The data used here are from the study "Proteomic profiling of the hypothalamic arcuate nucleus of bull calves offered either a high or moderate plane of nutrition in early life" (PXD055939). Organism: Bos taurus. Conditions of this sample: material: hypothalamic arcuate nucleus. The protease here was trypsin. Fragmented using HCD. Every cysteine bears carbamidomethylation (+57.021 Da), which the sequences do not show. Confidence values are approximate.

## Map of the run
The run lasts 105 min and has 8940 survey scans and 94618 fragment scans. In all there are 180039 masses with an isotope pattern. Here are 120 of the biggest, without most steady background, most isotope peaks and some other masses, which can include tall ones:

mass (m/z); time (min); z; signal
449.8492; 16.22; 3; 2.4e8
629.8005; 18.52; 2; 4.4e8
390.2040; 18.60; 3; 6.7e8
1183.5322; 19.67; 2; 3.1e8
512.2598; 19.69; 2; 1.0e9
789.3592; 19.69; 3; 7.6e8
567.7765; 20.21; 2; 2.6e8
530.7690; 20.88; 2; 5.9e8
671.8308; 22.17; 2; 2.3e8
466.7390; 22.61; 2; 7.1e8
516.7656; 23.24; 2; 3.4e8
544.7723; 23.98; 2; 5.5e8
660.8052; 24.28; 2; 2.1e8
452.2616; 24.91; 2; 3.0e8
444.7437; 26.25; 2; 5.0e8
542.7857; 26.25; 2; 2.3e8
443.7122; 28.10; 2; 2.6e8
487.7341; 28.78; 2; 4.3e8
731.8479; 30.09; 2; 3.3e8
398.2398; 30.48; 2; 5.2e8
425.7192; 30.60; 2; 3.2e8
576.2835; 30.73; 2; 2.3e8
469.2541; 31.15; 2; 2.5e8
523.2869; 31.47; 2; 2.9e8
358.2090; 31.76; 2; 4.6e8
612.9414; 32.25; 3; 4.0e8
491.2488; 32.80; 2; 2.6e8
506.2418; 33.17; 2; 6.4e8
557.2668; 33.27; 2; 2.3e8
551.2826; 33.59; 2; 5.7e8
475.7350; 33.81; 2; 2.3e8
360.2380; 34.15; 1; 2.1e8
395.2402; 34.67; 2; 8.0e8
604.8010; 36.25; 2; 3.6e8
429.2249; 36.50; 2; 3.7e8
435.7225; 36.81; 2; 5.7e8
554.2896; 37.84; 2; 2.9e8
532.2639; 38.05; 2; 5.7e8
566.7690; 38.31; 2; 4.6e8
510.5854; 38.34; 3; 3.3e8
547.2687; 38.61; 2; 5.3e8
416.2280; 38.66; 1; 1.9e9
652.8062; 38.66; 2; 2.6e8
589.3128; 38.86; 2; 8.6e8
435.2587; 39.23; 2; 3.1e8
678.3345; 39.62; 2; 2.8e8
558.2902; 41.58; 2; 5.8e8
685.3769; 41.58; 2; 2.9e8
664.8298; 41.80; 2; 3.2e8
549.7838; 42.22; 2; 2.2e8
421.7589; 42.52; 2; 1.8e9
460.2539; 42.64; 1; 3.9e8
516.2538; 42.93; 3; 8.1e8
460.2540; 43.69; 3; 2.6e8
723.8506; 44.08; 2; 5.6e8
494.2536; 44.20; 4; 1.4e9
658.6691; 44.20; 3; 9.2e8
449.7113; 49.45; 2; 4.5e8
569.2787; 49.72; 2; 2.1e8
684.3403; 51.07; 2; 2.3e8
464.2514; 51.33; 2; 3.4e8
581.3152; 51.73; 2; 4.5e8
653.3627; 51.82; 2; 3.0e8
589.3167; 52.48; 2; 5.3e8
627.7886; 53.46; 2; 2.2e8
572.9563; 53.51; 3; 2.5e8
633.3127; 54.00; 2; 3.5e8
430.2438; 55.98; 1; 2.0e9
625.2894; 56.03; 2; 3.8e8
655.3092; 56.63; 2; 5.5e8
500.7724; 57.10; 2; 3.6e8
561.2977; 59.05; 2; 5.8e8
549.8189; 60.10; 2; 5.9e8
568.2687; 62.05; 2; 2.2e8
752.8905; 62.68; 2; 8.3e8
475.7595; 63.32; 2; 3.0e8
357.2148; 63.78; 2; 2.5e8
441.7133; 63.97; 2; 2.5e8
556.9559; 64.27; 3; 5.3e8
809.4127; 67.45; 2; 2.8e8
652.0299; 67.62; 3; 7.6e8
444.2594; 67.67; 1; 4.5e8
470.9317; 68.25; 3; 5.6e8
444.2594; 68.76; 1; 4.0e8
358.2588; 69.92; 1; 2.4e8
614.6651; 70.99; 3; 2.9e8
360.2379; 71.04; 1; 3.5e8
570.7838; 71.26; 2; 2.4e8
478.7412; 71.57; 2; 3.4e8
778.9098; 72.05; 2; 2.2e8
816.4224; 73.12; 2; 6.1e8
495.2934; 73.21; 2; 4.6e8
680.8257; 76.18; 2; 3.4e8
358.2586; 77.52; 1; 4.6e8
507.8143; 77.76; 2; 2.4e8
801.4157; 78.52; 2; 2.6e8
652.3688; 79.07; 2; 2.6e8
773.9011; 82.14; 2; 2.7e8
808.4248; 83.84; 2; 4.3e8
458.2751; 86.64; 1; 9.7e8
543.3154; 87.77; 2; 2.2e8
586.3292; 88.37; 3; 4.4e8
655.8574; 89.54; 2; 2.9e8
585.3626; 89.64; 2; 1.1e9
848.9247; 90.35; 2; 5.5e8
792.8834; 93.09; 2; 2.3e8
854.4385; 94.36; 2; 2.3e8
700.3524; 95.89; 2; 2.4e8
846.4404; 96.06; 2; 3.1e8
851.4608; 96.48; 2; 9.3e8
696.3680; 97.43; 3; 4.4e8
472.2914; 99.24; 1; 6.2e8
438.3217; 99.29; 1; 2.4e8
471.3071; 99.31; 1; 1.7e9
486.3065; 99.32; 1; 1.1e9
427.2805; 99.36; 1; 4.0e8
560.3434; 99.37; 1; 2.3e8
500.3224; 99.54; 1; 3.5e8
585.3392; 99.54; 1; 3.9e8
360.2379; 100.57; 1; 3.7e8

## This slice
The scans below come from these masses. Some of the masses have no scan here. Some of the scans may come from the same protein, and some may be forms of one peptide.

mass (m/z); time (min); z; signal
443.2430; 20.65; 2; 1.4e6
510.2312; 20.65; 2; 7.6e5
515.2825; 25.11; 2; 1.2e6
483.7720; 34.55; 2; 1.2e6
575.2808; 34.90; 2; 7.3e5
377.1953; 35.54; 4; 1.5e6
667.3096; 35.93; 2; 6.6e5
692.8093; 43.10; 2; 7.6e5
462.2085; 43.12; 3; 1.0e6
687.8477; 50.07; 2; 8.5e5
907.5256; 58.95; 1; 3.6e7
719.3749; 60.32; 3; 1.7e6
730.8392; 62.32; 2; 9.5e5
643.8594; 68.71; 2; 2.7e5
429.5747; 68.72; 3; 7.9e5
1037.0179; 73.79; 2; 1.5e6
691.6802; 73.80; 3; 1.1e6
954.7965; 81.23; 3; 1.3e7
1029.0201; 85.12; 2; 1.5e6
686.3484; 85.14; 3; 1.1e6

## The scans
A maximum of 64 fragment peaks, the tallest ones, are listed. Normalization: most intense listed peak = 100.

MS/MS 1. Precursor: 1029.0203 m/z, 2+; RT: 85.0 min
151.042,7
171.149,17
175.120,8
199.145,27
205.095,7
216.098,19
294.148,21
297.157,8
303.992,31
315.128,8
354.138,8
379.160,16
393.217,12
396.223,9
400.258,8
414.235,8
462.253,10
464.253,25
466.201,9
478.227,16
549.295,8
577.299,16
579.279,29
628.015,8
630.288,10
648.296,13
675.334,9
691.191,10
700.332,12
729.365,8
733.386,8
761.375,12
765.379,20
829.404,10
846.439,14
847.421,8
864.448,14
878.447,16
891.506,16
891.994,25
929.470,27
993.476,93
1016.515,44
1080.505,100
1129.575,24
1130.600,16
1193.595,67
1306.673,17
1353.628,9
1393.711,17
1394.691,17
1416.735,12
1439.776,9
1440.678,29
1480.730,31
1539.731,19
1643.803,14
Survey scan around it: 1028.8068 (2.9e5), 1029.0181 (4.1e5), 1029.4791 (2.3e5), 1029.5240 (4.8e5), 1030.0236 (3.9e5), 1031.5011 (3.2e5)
Fragment annotation: y2 at 294.15; y3 at 393.22; y4 at 464.25; y5 at 579.28; y7 at 765.38; y9 at 993.48; y10 at 1080.51; y11 at 1193.60; y12 at 1306.67; y13 at 1393.71; y14 at 1480.73; y15 at 1643.80; b2 at 199.15; b4 at 414.24; b5 at 577.30; b8 at 864.45; y4-CH4SO at 400.26; y10-CH4SO at 1016.52; y14-CH4SO at 1416.74; b4-H2O at 396.22; b8-H2O at 846.44; b8-NH3 at 847.42; a2 at 171.15; int. SQ at 216.10; int. SQY at 379.16; int. VSQY at 478.23
Assignment: VVSQYSSLLSPMSVDAVM[Oxidation]K
How sure: 99%

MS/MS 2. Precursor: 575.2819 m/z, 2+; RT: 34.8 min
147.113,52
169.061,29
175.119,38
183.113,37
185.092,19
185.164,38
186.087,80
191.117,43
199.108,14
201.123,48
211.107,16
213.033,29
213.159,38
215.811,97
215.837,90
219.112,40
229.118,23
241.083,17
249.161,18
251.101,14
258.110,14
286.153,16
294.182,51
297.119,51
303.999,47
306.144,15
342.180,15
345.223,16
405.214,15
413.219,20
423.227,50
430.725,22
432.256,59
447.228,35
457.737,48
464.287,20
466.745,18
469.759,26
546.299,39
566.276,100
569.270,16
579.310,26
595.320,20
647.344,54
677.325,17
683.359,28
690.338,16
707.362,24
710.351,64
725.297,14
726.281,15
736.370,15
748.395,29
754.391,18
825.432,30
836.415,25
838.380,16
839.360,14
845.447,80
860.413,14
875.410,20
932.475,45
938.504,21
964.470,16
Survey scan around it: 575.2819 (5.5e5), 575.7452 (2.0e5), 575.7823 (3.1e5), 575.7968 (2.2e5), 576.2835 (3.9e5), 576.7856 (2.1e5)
Fragment annotation: y1 at 147.11; y2 at 294.18; y4 at 464.29; y5 at 579.31; y7 at 836.42; y8 at 964.47; b2 at 186.09; y6-NH3 at 690.34; b2-NH3 at 169.06; b3-NH3 at 297.12; b8-NH3 at 839.36; a3 at 286.15; p-H2O++ at 566.28
Assignment: QGQEQDGIFK
How sure: 99%
Likely co-fragmented peptide: AFSPTTVNTGR [z=2] - y1 at 175.12; b2 at 219.11; b3 at 306.14; y4 at 447.23; y5 at 546.30; y6 at 647.34; y7 at 748.40; y8 at 845.45; y9 at 932.48

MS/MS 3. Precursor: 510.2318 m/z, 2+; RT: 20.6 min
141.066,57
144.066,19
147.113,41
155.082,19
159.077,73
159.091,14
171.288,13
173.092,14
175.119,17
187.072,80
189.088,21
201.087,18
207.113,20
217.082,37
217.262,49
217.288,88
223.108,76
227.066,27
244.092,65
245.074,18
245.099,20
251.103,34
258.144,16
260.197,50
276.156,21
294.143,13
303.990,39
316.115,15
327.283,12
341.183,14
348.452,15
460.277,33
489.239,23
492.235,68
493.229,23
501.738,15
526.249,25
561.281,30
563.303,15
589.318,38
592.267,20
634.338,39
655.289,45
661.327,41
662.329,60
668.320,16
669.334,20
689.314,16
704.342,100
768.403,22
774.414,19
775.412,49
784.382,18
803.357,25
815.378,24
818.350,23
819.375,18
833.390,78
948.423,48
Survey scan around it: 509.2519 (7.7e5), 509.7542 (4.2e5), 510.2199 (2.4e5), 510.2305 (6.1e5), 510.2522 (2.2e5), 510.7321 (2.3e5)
Fragment annotation: y1 at 147.11; y2 at 260.20; y4 at 460.28; y5 at 589.32; y6 at 704.34; y7 at 833.39; y8 at 948.42; b2 at 187.07; b3 at 316.12; y7-H2O at 815.38; a2 at 159.08
Assignment: ADEDEAELK
How sure: 99%

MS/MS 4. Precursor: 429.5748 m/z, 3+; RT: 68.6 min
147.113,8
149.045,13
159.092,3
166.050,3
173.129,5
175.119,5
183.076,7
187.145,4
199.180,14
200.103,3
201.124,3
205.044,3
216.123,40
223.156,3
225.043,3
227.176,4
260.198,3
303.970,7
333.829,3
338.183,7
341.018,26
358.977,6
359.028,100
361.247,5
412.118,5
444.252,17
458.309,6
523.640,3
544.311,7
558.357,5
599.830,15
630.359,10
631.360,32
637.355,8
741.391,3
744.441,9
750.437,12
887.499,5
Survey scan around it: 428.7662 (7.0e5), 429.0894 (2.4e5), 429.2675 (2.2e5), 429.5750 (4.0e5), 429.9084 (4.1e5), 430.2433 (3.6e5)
Fragment annotation: y1 at 147.11; y2 at 260.20; y3 at 361.25; y5 at 637.36; y6 at 750.44; y7 at 887.50; y7++ at 444.25; y9++ at 544.31; b2 at 200.10; y10-NH3++ at 599.83; b2-NH3 at 183.08; int. SLH at 338.18
Assignment: AQSLHLFETLK
How sure: 99%

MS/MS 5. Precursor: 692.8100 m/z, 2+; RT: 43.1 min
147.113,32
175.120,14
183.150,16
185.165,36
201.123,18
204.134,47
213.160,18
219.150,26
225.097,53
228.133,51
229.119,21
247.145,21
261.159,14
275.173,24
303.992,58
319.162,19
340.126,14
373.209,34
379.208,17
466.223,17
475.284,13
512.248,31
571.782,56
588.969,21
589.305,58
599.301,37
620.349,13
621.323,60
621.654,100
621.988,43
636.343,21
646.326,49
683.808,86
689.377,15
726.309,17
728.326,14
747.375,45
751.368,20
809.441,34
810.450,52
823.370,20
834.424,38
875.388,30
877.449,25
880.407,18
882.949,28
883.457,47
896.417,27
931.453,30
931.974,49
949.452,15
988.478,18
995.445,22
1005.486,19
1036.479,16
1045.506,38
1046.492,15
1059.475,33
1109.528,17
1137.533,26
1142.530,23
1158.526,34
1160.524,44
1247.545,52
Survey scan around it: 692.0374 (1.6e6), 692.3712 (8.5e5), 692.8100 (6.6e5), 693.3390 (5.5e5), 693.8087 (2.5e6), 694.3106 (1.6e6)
Fragment annotation: y1 at 175.12; y4 at 512.25; y6 at 728.33; y7 at 875.39; y8 at 988.48; y9 at 1045.51; y10 at 1160.52; y11 at 1247.55; b2 at 225.10; b3 at 340.13; y10-H2O at 1142.53; p-H2O++ at 683.81
Assignment: HSDGIFTDSYSR
How sure: 99%

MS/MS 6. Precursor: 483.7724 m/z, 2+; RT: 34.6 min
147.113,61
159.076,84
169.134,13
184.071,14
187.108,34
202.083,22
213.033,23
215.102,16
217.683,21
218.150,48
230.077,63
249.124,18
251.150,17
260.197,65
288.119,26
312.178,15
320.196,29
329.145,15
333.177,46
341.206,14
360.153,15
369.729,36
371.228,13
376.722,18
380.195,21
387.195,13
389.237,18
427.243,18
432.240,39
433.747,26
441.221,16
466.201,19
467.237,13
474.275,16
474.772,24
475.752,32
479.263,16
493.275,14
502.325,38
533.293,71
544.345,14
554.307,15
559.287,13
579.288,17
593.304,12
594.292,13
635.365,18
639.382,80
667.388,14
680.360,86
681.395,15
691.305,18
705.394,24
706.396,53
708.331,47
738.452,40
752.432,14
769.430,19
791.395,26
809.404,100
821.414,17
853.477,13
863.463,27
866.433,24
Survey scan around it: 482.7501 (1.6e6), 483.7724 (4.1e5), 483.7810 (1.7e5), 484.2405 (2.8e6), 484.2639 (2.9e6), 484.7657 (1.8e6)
Fragment annotation: y1 at 147.11; y5 at 544.35; y6 at 681.40; y6++ at 341.21; y7 at 752.43; y7++ at 376.72; b2 at 215.10; b6 at 593.30; b7 at 706.40; a2 at 187.11; p-H2O++ at 474.77
Assignment: DVAHGILNK
How sure: 90%

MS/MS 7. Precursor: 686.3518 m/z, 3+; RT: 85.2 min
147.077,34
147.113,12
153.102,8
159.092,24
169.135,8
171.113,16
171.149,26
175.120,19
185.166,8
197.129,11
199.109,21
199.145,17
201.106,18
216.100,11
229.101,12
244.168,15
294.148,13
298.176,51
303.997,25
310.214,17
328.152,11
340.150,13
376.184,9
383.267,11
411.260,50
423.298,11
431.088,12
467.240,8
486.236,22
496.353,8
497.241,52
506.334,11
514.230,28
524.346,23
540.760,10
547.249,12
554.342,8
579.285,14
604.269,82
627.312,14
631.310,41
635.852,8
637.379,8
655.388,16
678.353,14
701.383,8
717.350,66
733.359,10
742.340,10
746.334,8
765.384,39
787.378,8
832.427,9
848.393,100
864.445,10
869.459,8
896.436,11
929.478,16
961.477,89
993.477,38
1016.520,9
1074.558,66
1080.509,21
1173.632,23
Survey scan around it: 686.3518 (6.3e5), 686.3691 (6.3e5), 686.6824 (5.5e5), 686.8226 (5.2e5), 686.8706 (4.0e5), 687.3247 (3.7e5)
The same neutral mass as scan 1, in a different charge state and at about the same time. Shared peaks include that scan's b2, b8, y2, y5, y7, y9 and y10.
Fragment annotation: y1 at 147.11; y2 at 294.15; y5 at 579.29; y6 at 678.35; y7 at 765.38; y8 at 896.44; y9 at 993.48; y9++ at 497.24; y10 at 1080.51; y10++ at 540.76; b2 at 199.15; b8 at 864.45; y3-NH3 at 376.18; y7-CH4SO at 701.38; y8-CH4SO at 832.43; y9-CH4SO at 929.48; b7-H2O at 733.36; a2 at 171.15; int. LSP at 298.18; int. LLSP at 411.26
Assignment: VVSQYSSLLSPMSVDAVM[Oxidation]K
How sure: 99%

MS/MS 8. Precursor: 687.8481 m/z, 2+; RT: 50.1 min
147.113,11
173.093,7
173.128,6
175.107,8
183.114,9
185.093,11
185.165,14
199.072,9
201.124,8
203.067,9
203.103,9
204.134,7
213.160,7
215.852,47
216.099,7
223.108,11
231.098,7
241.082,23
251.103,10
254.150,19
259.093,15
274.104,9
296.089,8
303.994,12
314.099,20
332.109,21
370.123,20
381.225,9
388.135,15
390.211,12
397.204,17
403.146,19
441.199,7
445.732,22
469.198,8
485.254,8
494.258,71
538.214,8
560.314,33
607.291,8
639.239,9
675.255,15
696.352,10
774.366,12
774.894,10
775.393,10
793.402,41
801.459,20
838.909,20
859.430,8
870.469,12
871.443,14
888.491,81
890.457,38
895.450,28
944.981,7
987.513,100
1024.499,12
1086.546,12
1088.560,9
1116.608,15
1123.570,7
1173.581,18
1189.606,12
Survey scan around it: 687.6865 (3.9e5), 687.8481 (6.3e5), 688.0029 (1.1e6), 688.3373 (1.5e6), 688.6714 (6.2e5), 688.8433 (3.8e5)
Fragment annotation: y3 at 390.21; y5 at 560.31; y7 at 801.46; y8 at 888.49; y10 at 1116.61; b2 at 259.09; b3 at 388.14; b2-H2O at 241.08; b3-H2O at 370.12; b4-H2O at 469.20; a2 at 231.10
Assignment: EEEVSLQGINTR
How sure: 99%

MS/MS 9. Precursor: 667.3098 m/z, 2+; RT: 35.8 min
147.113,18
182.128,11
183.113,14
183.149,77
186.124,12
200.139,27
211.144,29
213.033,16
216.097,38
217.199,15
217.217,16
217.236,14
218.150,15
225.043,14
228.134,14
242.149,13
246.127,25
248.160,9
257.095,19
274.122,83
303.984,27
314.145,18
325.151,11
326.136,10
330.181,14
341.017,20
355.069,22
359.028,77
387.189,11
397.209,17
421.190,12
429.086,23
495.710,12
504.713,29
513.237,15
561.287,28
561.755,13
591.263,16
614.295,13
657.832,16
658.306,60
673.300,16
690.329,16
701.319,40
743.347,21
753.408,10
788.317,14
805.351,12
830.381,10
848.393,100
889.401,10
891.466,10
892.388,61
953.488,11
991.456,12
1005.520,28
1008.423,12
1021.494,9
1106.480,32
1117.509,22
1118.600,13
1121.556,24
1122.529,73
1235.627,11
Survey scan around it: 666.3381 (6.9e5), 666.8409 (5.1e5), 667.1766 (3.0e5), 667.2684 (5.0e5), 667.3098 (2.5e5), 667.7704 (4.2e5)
Fragment annotation: y1 at 147.11; y5 at 591.26; y6 at 690.33; y7 at 805.35; y8 at 892.39; y9 at 991.46; y10 at 1106.48; b2 at 228.13; b7 at 743.35; y3-H2O at 387.19; y6-NH3 at 673.30; b3-H2O at 325.15; b3-NH3 at 326.14; a2 at 200.14; p-H2O++ at 658.31
Assignment: QVDVSDVADEEK
How sure: 99%

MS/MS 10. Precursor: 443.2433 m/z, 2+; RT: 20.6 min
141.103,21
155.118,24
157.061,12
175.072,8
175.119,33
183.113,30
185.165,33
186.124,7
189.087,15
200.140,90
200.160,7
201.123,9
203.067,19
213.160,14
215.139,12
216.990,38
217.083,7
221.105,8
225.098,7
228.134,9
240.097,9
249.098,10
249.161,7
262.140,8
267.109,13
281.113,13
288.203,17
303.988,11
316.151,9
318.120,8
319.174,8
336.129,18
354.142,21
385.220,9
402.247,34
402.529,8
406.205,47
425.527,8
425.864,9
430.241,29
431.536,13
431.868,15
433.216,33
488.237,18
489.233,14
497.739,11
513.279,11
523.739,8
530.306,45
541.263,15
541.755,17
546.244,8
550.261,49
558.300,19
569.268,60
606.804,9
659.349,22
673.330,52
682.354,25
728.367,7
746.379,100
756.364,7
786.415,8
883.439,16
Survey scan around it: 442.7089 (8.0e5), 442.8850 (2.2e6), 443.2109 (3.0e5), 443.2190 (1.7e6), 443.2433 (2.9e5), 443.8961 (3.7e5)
Fragment annotation: y1 at 175.12; y4 at 430.24; y5 at 558.30; y6 at 673.33; y7 at 786.42; b2 at 213.16; a2 at 185.17
Assignment: VLDQPSAR
How sure: 99%

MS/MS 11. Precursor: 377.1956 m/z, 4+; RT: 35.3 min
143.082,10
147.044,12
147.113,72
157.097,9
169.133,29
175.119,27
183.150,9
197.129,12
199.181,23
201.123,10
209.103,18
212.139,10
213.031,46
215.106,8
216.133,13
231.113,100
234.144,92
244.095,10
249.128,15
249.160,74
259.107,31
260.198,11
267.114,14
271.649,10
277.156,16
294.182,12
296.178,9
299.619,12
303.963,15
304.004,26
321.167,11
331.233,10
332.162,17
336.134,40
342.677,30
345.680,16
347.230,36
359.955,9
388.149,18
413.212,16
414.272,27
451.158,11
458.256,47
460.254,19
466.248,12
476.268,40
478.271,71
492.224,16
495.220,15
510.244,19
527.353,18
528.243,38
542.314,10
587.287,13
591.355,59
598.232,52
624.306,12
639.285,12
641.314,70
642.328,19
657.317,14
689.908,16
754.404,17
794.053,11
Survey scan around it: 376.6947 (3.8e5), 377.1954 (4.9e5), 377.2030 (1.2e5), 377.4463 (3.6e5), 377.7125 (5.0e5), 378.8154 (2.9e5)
Fragment annotation: y1 at 147.11; y3 at 413.21; y4 at 528.24; y5 at 641.31; y5++ at 321.17; y6 at 754.40; b2 at 143.08; b6 at 639.29; y5-NH3 at 624.31; b5-H2O at 492.22
Assignment: AAHETEIILDHEK
How sure: 99%

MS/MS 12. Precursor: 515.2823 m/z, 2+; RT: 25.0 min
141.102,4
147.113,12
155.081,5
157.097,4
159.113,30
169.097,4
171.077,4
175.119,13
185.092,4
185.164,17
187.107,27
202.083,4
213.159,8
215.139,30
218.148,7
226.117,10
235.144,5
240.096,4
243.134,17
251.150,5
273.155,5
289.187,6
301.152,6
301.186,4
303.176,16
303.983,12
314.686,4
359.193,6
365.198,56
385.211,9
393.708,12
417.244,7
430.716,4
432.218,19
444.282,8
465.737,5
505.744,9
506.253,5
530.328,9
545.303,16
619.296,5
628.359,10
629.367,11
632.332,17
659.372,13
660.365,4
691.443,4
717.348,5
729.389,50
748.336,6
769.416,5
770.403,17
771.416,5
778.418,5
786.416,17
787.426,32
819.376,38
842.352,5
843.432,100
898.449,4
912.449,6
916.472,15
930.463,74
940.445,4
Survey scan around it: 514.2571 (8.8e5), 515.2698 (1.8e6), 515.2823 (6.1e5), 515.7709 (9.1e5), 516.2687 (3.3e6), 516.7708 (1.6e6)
Fragment annotation: y1 at 147.11; y2 at 218.15; y3 at 289.19; y4 at 417.24; y5 at 530.33; y6 at 659.37; y7 at 787.43; y8 at 916.47; b2 at 243.13; y7-H2O at 769.42; y7-NH3 at 770.40; y7-H2O++ at 385.21; a2 at 215.14
Assignment: IEQELQAAK
How sure: 99%
Likely co-fragmented peptide: VSGGPSLEQR [z=2] - y1 at 175.12; b2 at 187.11; b4 at 301.15; y2 at 303.18; y3 at 432.22; y4 at 545.30; y5 at 632.33; y6 at 729.39; y8 at 843.43; y9 at 930.46

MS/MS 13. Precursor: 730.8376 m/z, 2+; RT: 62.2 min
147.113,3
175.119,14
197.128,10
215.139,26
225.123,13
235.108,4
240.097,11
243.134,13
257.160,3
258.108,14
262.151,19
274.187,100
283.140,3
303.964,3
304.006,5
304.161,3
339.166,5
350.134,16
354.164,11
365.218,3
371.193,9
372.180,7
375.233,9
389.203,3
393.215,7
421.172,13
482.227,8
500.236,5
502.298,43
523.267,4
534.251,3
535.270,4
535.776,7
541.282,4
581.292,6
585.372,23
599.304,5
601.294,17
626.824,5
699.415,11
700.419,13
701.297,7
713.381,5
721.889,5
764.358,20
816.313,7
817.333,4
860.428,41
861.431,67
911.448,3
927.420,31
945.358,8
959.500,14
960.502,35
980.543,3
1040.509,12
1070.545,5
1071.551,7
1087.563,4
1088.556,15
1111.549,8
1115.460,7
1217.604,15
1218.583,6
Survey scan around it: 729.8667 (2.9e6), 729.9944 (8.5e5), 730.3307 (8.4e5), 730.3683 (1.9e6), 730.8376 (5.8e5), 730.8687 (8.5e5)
Fragment annotation: y1 at 175.12; y2 at 304.16; y5 at 601.29; y6 at 764.36; y7 at 927.42; y8 at 1040.51; y9 at 1111.55; b3 at 350.13; b4 at 421.17; b5 at 534.25
Assignment: DAYALYYPAEER
How sure: 99%
Likely co-fragmented peptide: QPAIMPGQSYGLEDGSCSYK [z=3] - y1 at 147.11; b5 at 541.28; y7 at 816.31; y8 at 945.36; y10 at 1115.46

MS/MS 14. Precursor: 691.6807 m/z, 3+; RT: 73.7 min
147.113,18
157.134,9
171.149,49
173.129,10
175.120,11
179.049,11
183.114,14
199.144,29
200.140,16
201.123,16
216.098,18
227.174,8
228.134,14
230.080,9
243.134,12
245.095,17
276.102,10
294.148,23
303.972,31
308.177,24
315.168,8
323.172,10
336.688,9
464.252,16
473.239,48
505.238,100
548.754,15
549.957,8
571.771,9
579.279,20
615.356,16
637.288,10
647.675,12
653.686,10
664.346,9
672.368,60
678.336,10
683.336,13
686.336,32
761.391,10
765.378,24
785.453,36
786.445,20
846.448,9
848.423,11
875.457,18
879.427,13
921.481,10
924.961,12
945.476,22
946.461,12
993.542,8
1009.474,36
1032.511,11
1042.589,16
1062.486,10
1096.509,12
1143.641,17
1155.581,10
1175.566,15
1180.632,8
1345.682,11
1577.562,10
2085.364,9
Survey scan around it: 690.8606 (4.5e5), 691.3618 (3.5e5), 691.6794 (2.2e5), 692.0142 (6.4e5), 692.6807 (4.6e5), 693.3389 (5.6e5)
Compared with scan 7, the neutral mass is about 15.99 Da heavier. Shared peaks include that scan's b2, y1, y2, y5 and y7. Shifted by that mass, divided by the ion's charge: that scan's y9 to 1009.47, y9++ to 505.24, y10 to 1096.51, y10++ to 548.75.
Fragment annotation: y1 at 147.11; y2 at 294.15; y4 at 464.25; y5 at 579.28; y7 at 765.38; y9 at 1009.47; y9++ at 505.24; y10 at 1096.51; y10++ at 548.75; b2 at 199.14; y8-CH4SO at 848.42; y9-CH4SO at 945.48; y9-CH4SO++ at 473.24; a2 at 171.15; int. VSQ at 315.17
Assignment: VVSQYSSLLSPM[Oxidation]SVDAVM[Oxidation]K
How sure: 99%

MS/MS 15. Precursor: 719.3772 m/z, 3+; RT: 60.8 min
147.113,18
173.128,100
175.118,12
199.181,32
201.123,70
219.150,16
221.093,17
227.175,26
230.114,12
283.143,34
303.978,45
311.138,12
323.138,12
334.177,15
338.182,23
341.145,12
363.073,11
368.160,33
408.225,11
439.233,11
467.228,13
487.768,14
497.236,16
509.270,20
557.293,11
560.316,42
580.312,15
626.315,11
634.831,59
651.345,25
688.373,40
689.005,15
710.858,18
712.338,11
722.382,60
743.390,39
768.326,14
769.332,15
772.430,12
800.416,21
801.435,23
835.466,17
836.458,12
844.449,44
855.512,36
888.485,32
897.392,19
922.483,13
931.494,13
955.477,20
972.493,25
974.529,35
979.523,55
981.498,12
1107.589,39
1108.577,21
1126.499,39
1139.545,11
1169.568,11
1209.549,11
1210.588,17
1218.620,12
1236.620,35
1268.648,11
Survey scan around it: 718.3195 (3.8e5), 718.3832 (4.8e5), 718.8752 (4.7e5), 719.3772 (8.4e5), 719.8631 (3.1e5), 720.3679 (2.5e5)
Relative to scan 8, this peptide measures about 781.43 Da heavier. Shared peaks include that scan's y5 and y8. Moved by the same mass: scan 8's b3 to 1169.57 (b10 here).
Fragment annotation: y1 at 175.12; y5 at 560.32; y6 at 688.37; y8 at 888.49; y14++ at 800.42; b2 at 201.12; b5 at 557.29; b10 at 1169.57; b11 at 1268.65; b11++ at 634.83; y13-NH3++ at 743.39; b11-NH3++ at 626.32; a2 at 173.13
Assignment: VTQLDPKEEEVSLQGINTR
How sure: 90%
Likely co-fragmented peptide: TVEGAGSIAAATGFGK [z=2] - y1 at 147.11; y4 at 408.23; y5 at 509.27; y6 at 580.31; y7 at 651.35; y8 at 722.38; y9 at 835.47; y11 at 979.52; y14 at 1236.62

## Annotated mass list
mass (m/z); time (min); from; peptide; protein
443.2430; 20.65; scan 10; VLDQPSAR; ADCYAP1
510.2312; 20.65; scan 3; ADEDEAELK; CHMP4A
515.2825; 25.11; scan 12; IEQELQAAK; CHMP4A
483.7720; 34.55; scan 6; DVAHGILNK; ADCYAP1
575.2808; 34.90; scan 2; QGQEQDGIFK; NBAS
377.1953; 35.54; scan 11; AAHETEIILDHEK; RARS1
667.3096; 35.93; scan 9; QVDVSDVADEEK; NBAS
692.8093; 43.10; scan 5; HSDGIFTDSYSR; ADCYAP1
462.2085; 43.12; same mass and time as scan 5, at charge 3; HSDGIFTDSYSR; ADCYAP1
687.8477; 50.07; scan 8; EEEVSLQGINTR; WASF2
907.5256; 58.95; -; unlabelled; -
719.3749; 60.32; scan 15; VTQLDPKEEEVSLQGINTR; WASF2
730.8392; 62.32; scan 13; DAYALYYPAEER; ADCYAP1
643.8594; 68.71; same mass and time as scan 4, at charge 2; AQSLHLFETLK; NBAS
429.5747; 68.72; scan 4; AQSLHLFETLK; NBAS
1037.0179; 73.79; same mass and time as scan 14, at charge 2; VVSQYSSLLSPM[Oxidation]SVDAVM[Oxidation]K; CCT4
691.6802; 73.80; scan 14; VVSQYSSLLSPM[Oxidation]SVDAVM[Oxidation]K; CCT4
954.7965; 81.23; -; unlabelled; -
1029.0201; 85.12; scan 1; VVSQYSSLLSPMSVDAVM[Oxidation]K; CCT4
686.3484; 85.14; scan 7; VVSQYSSLLSPMSVDAVM[Oxidation]K; CCT4

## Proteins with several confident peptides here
- Scans 2, 4 and 9: 3 peptides of NBAS subunit of NRZ tethering complex (NBAS, A0A3Q1MF39). These scans cover residues 304-313, 1501-1511 and 1922-1933 of its 2149 residues.
- Scans 3 and 12: 2 peptides of Charged multivesicular body protein 4a (CHMP4A, A2VDY3). These scans cover residues 44-52 and 207-215 of its 222 residues.
- Scans 5, 6, 10 and 13: 4 peptides of Pituitary adenylate cyclase-activating polypeptide (ADCYAP1, Q29W19). These scans cover residues 70-90, 95-102 and 132-143 of its 176 residues.
- Scans 8 and 15: 2 peptides of Actin-binding protein WASF2 (WASF2, A2VDK6). These scans cover residues 79-97 of its 493 residues.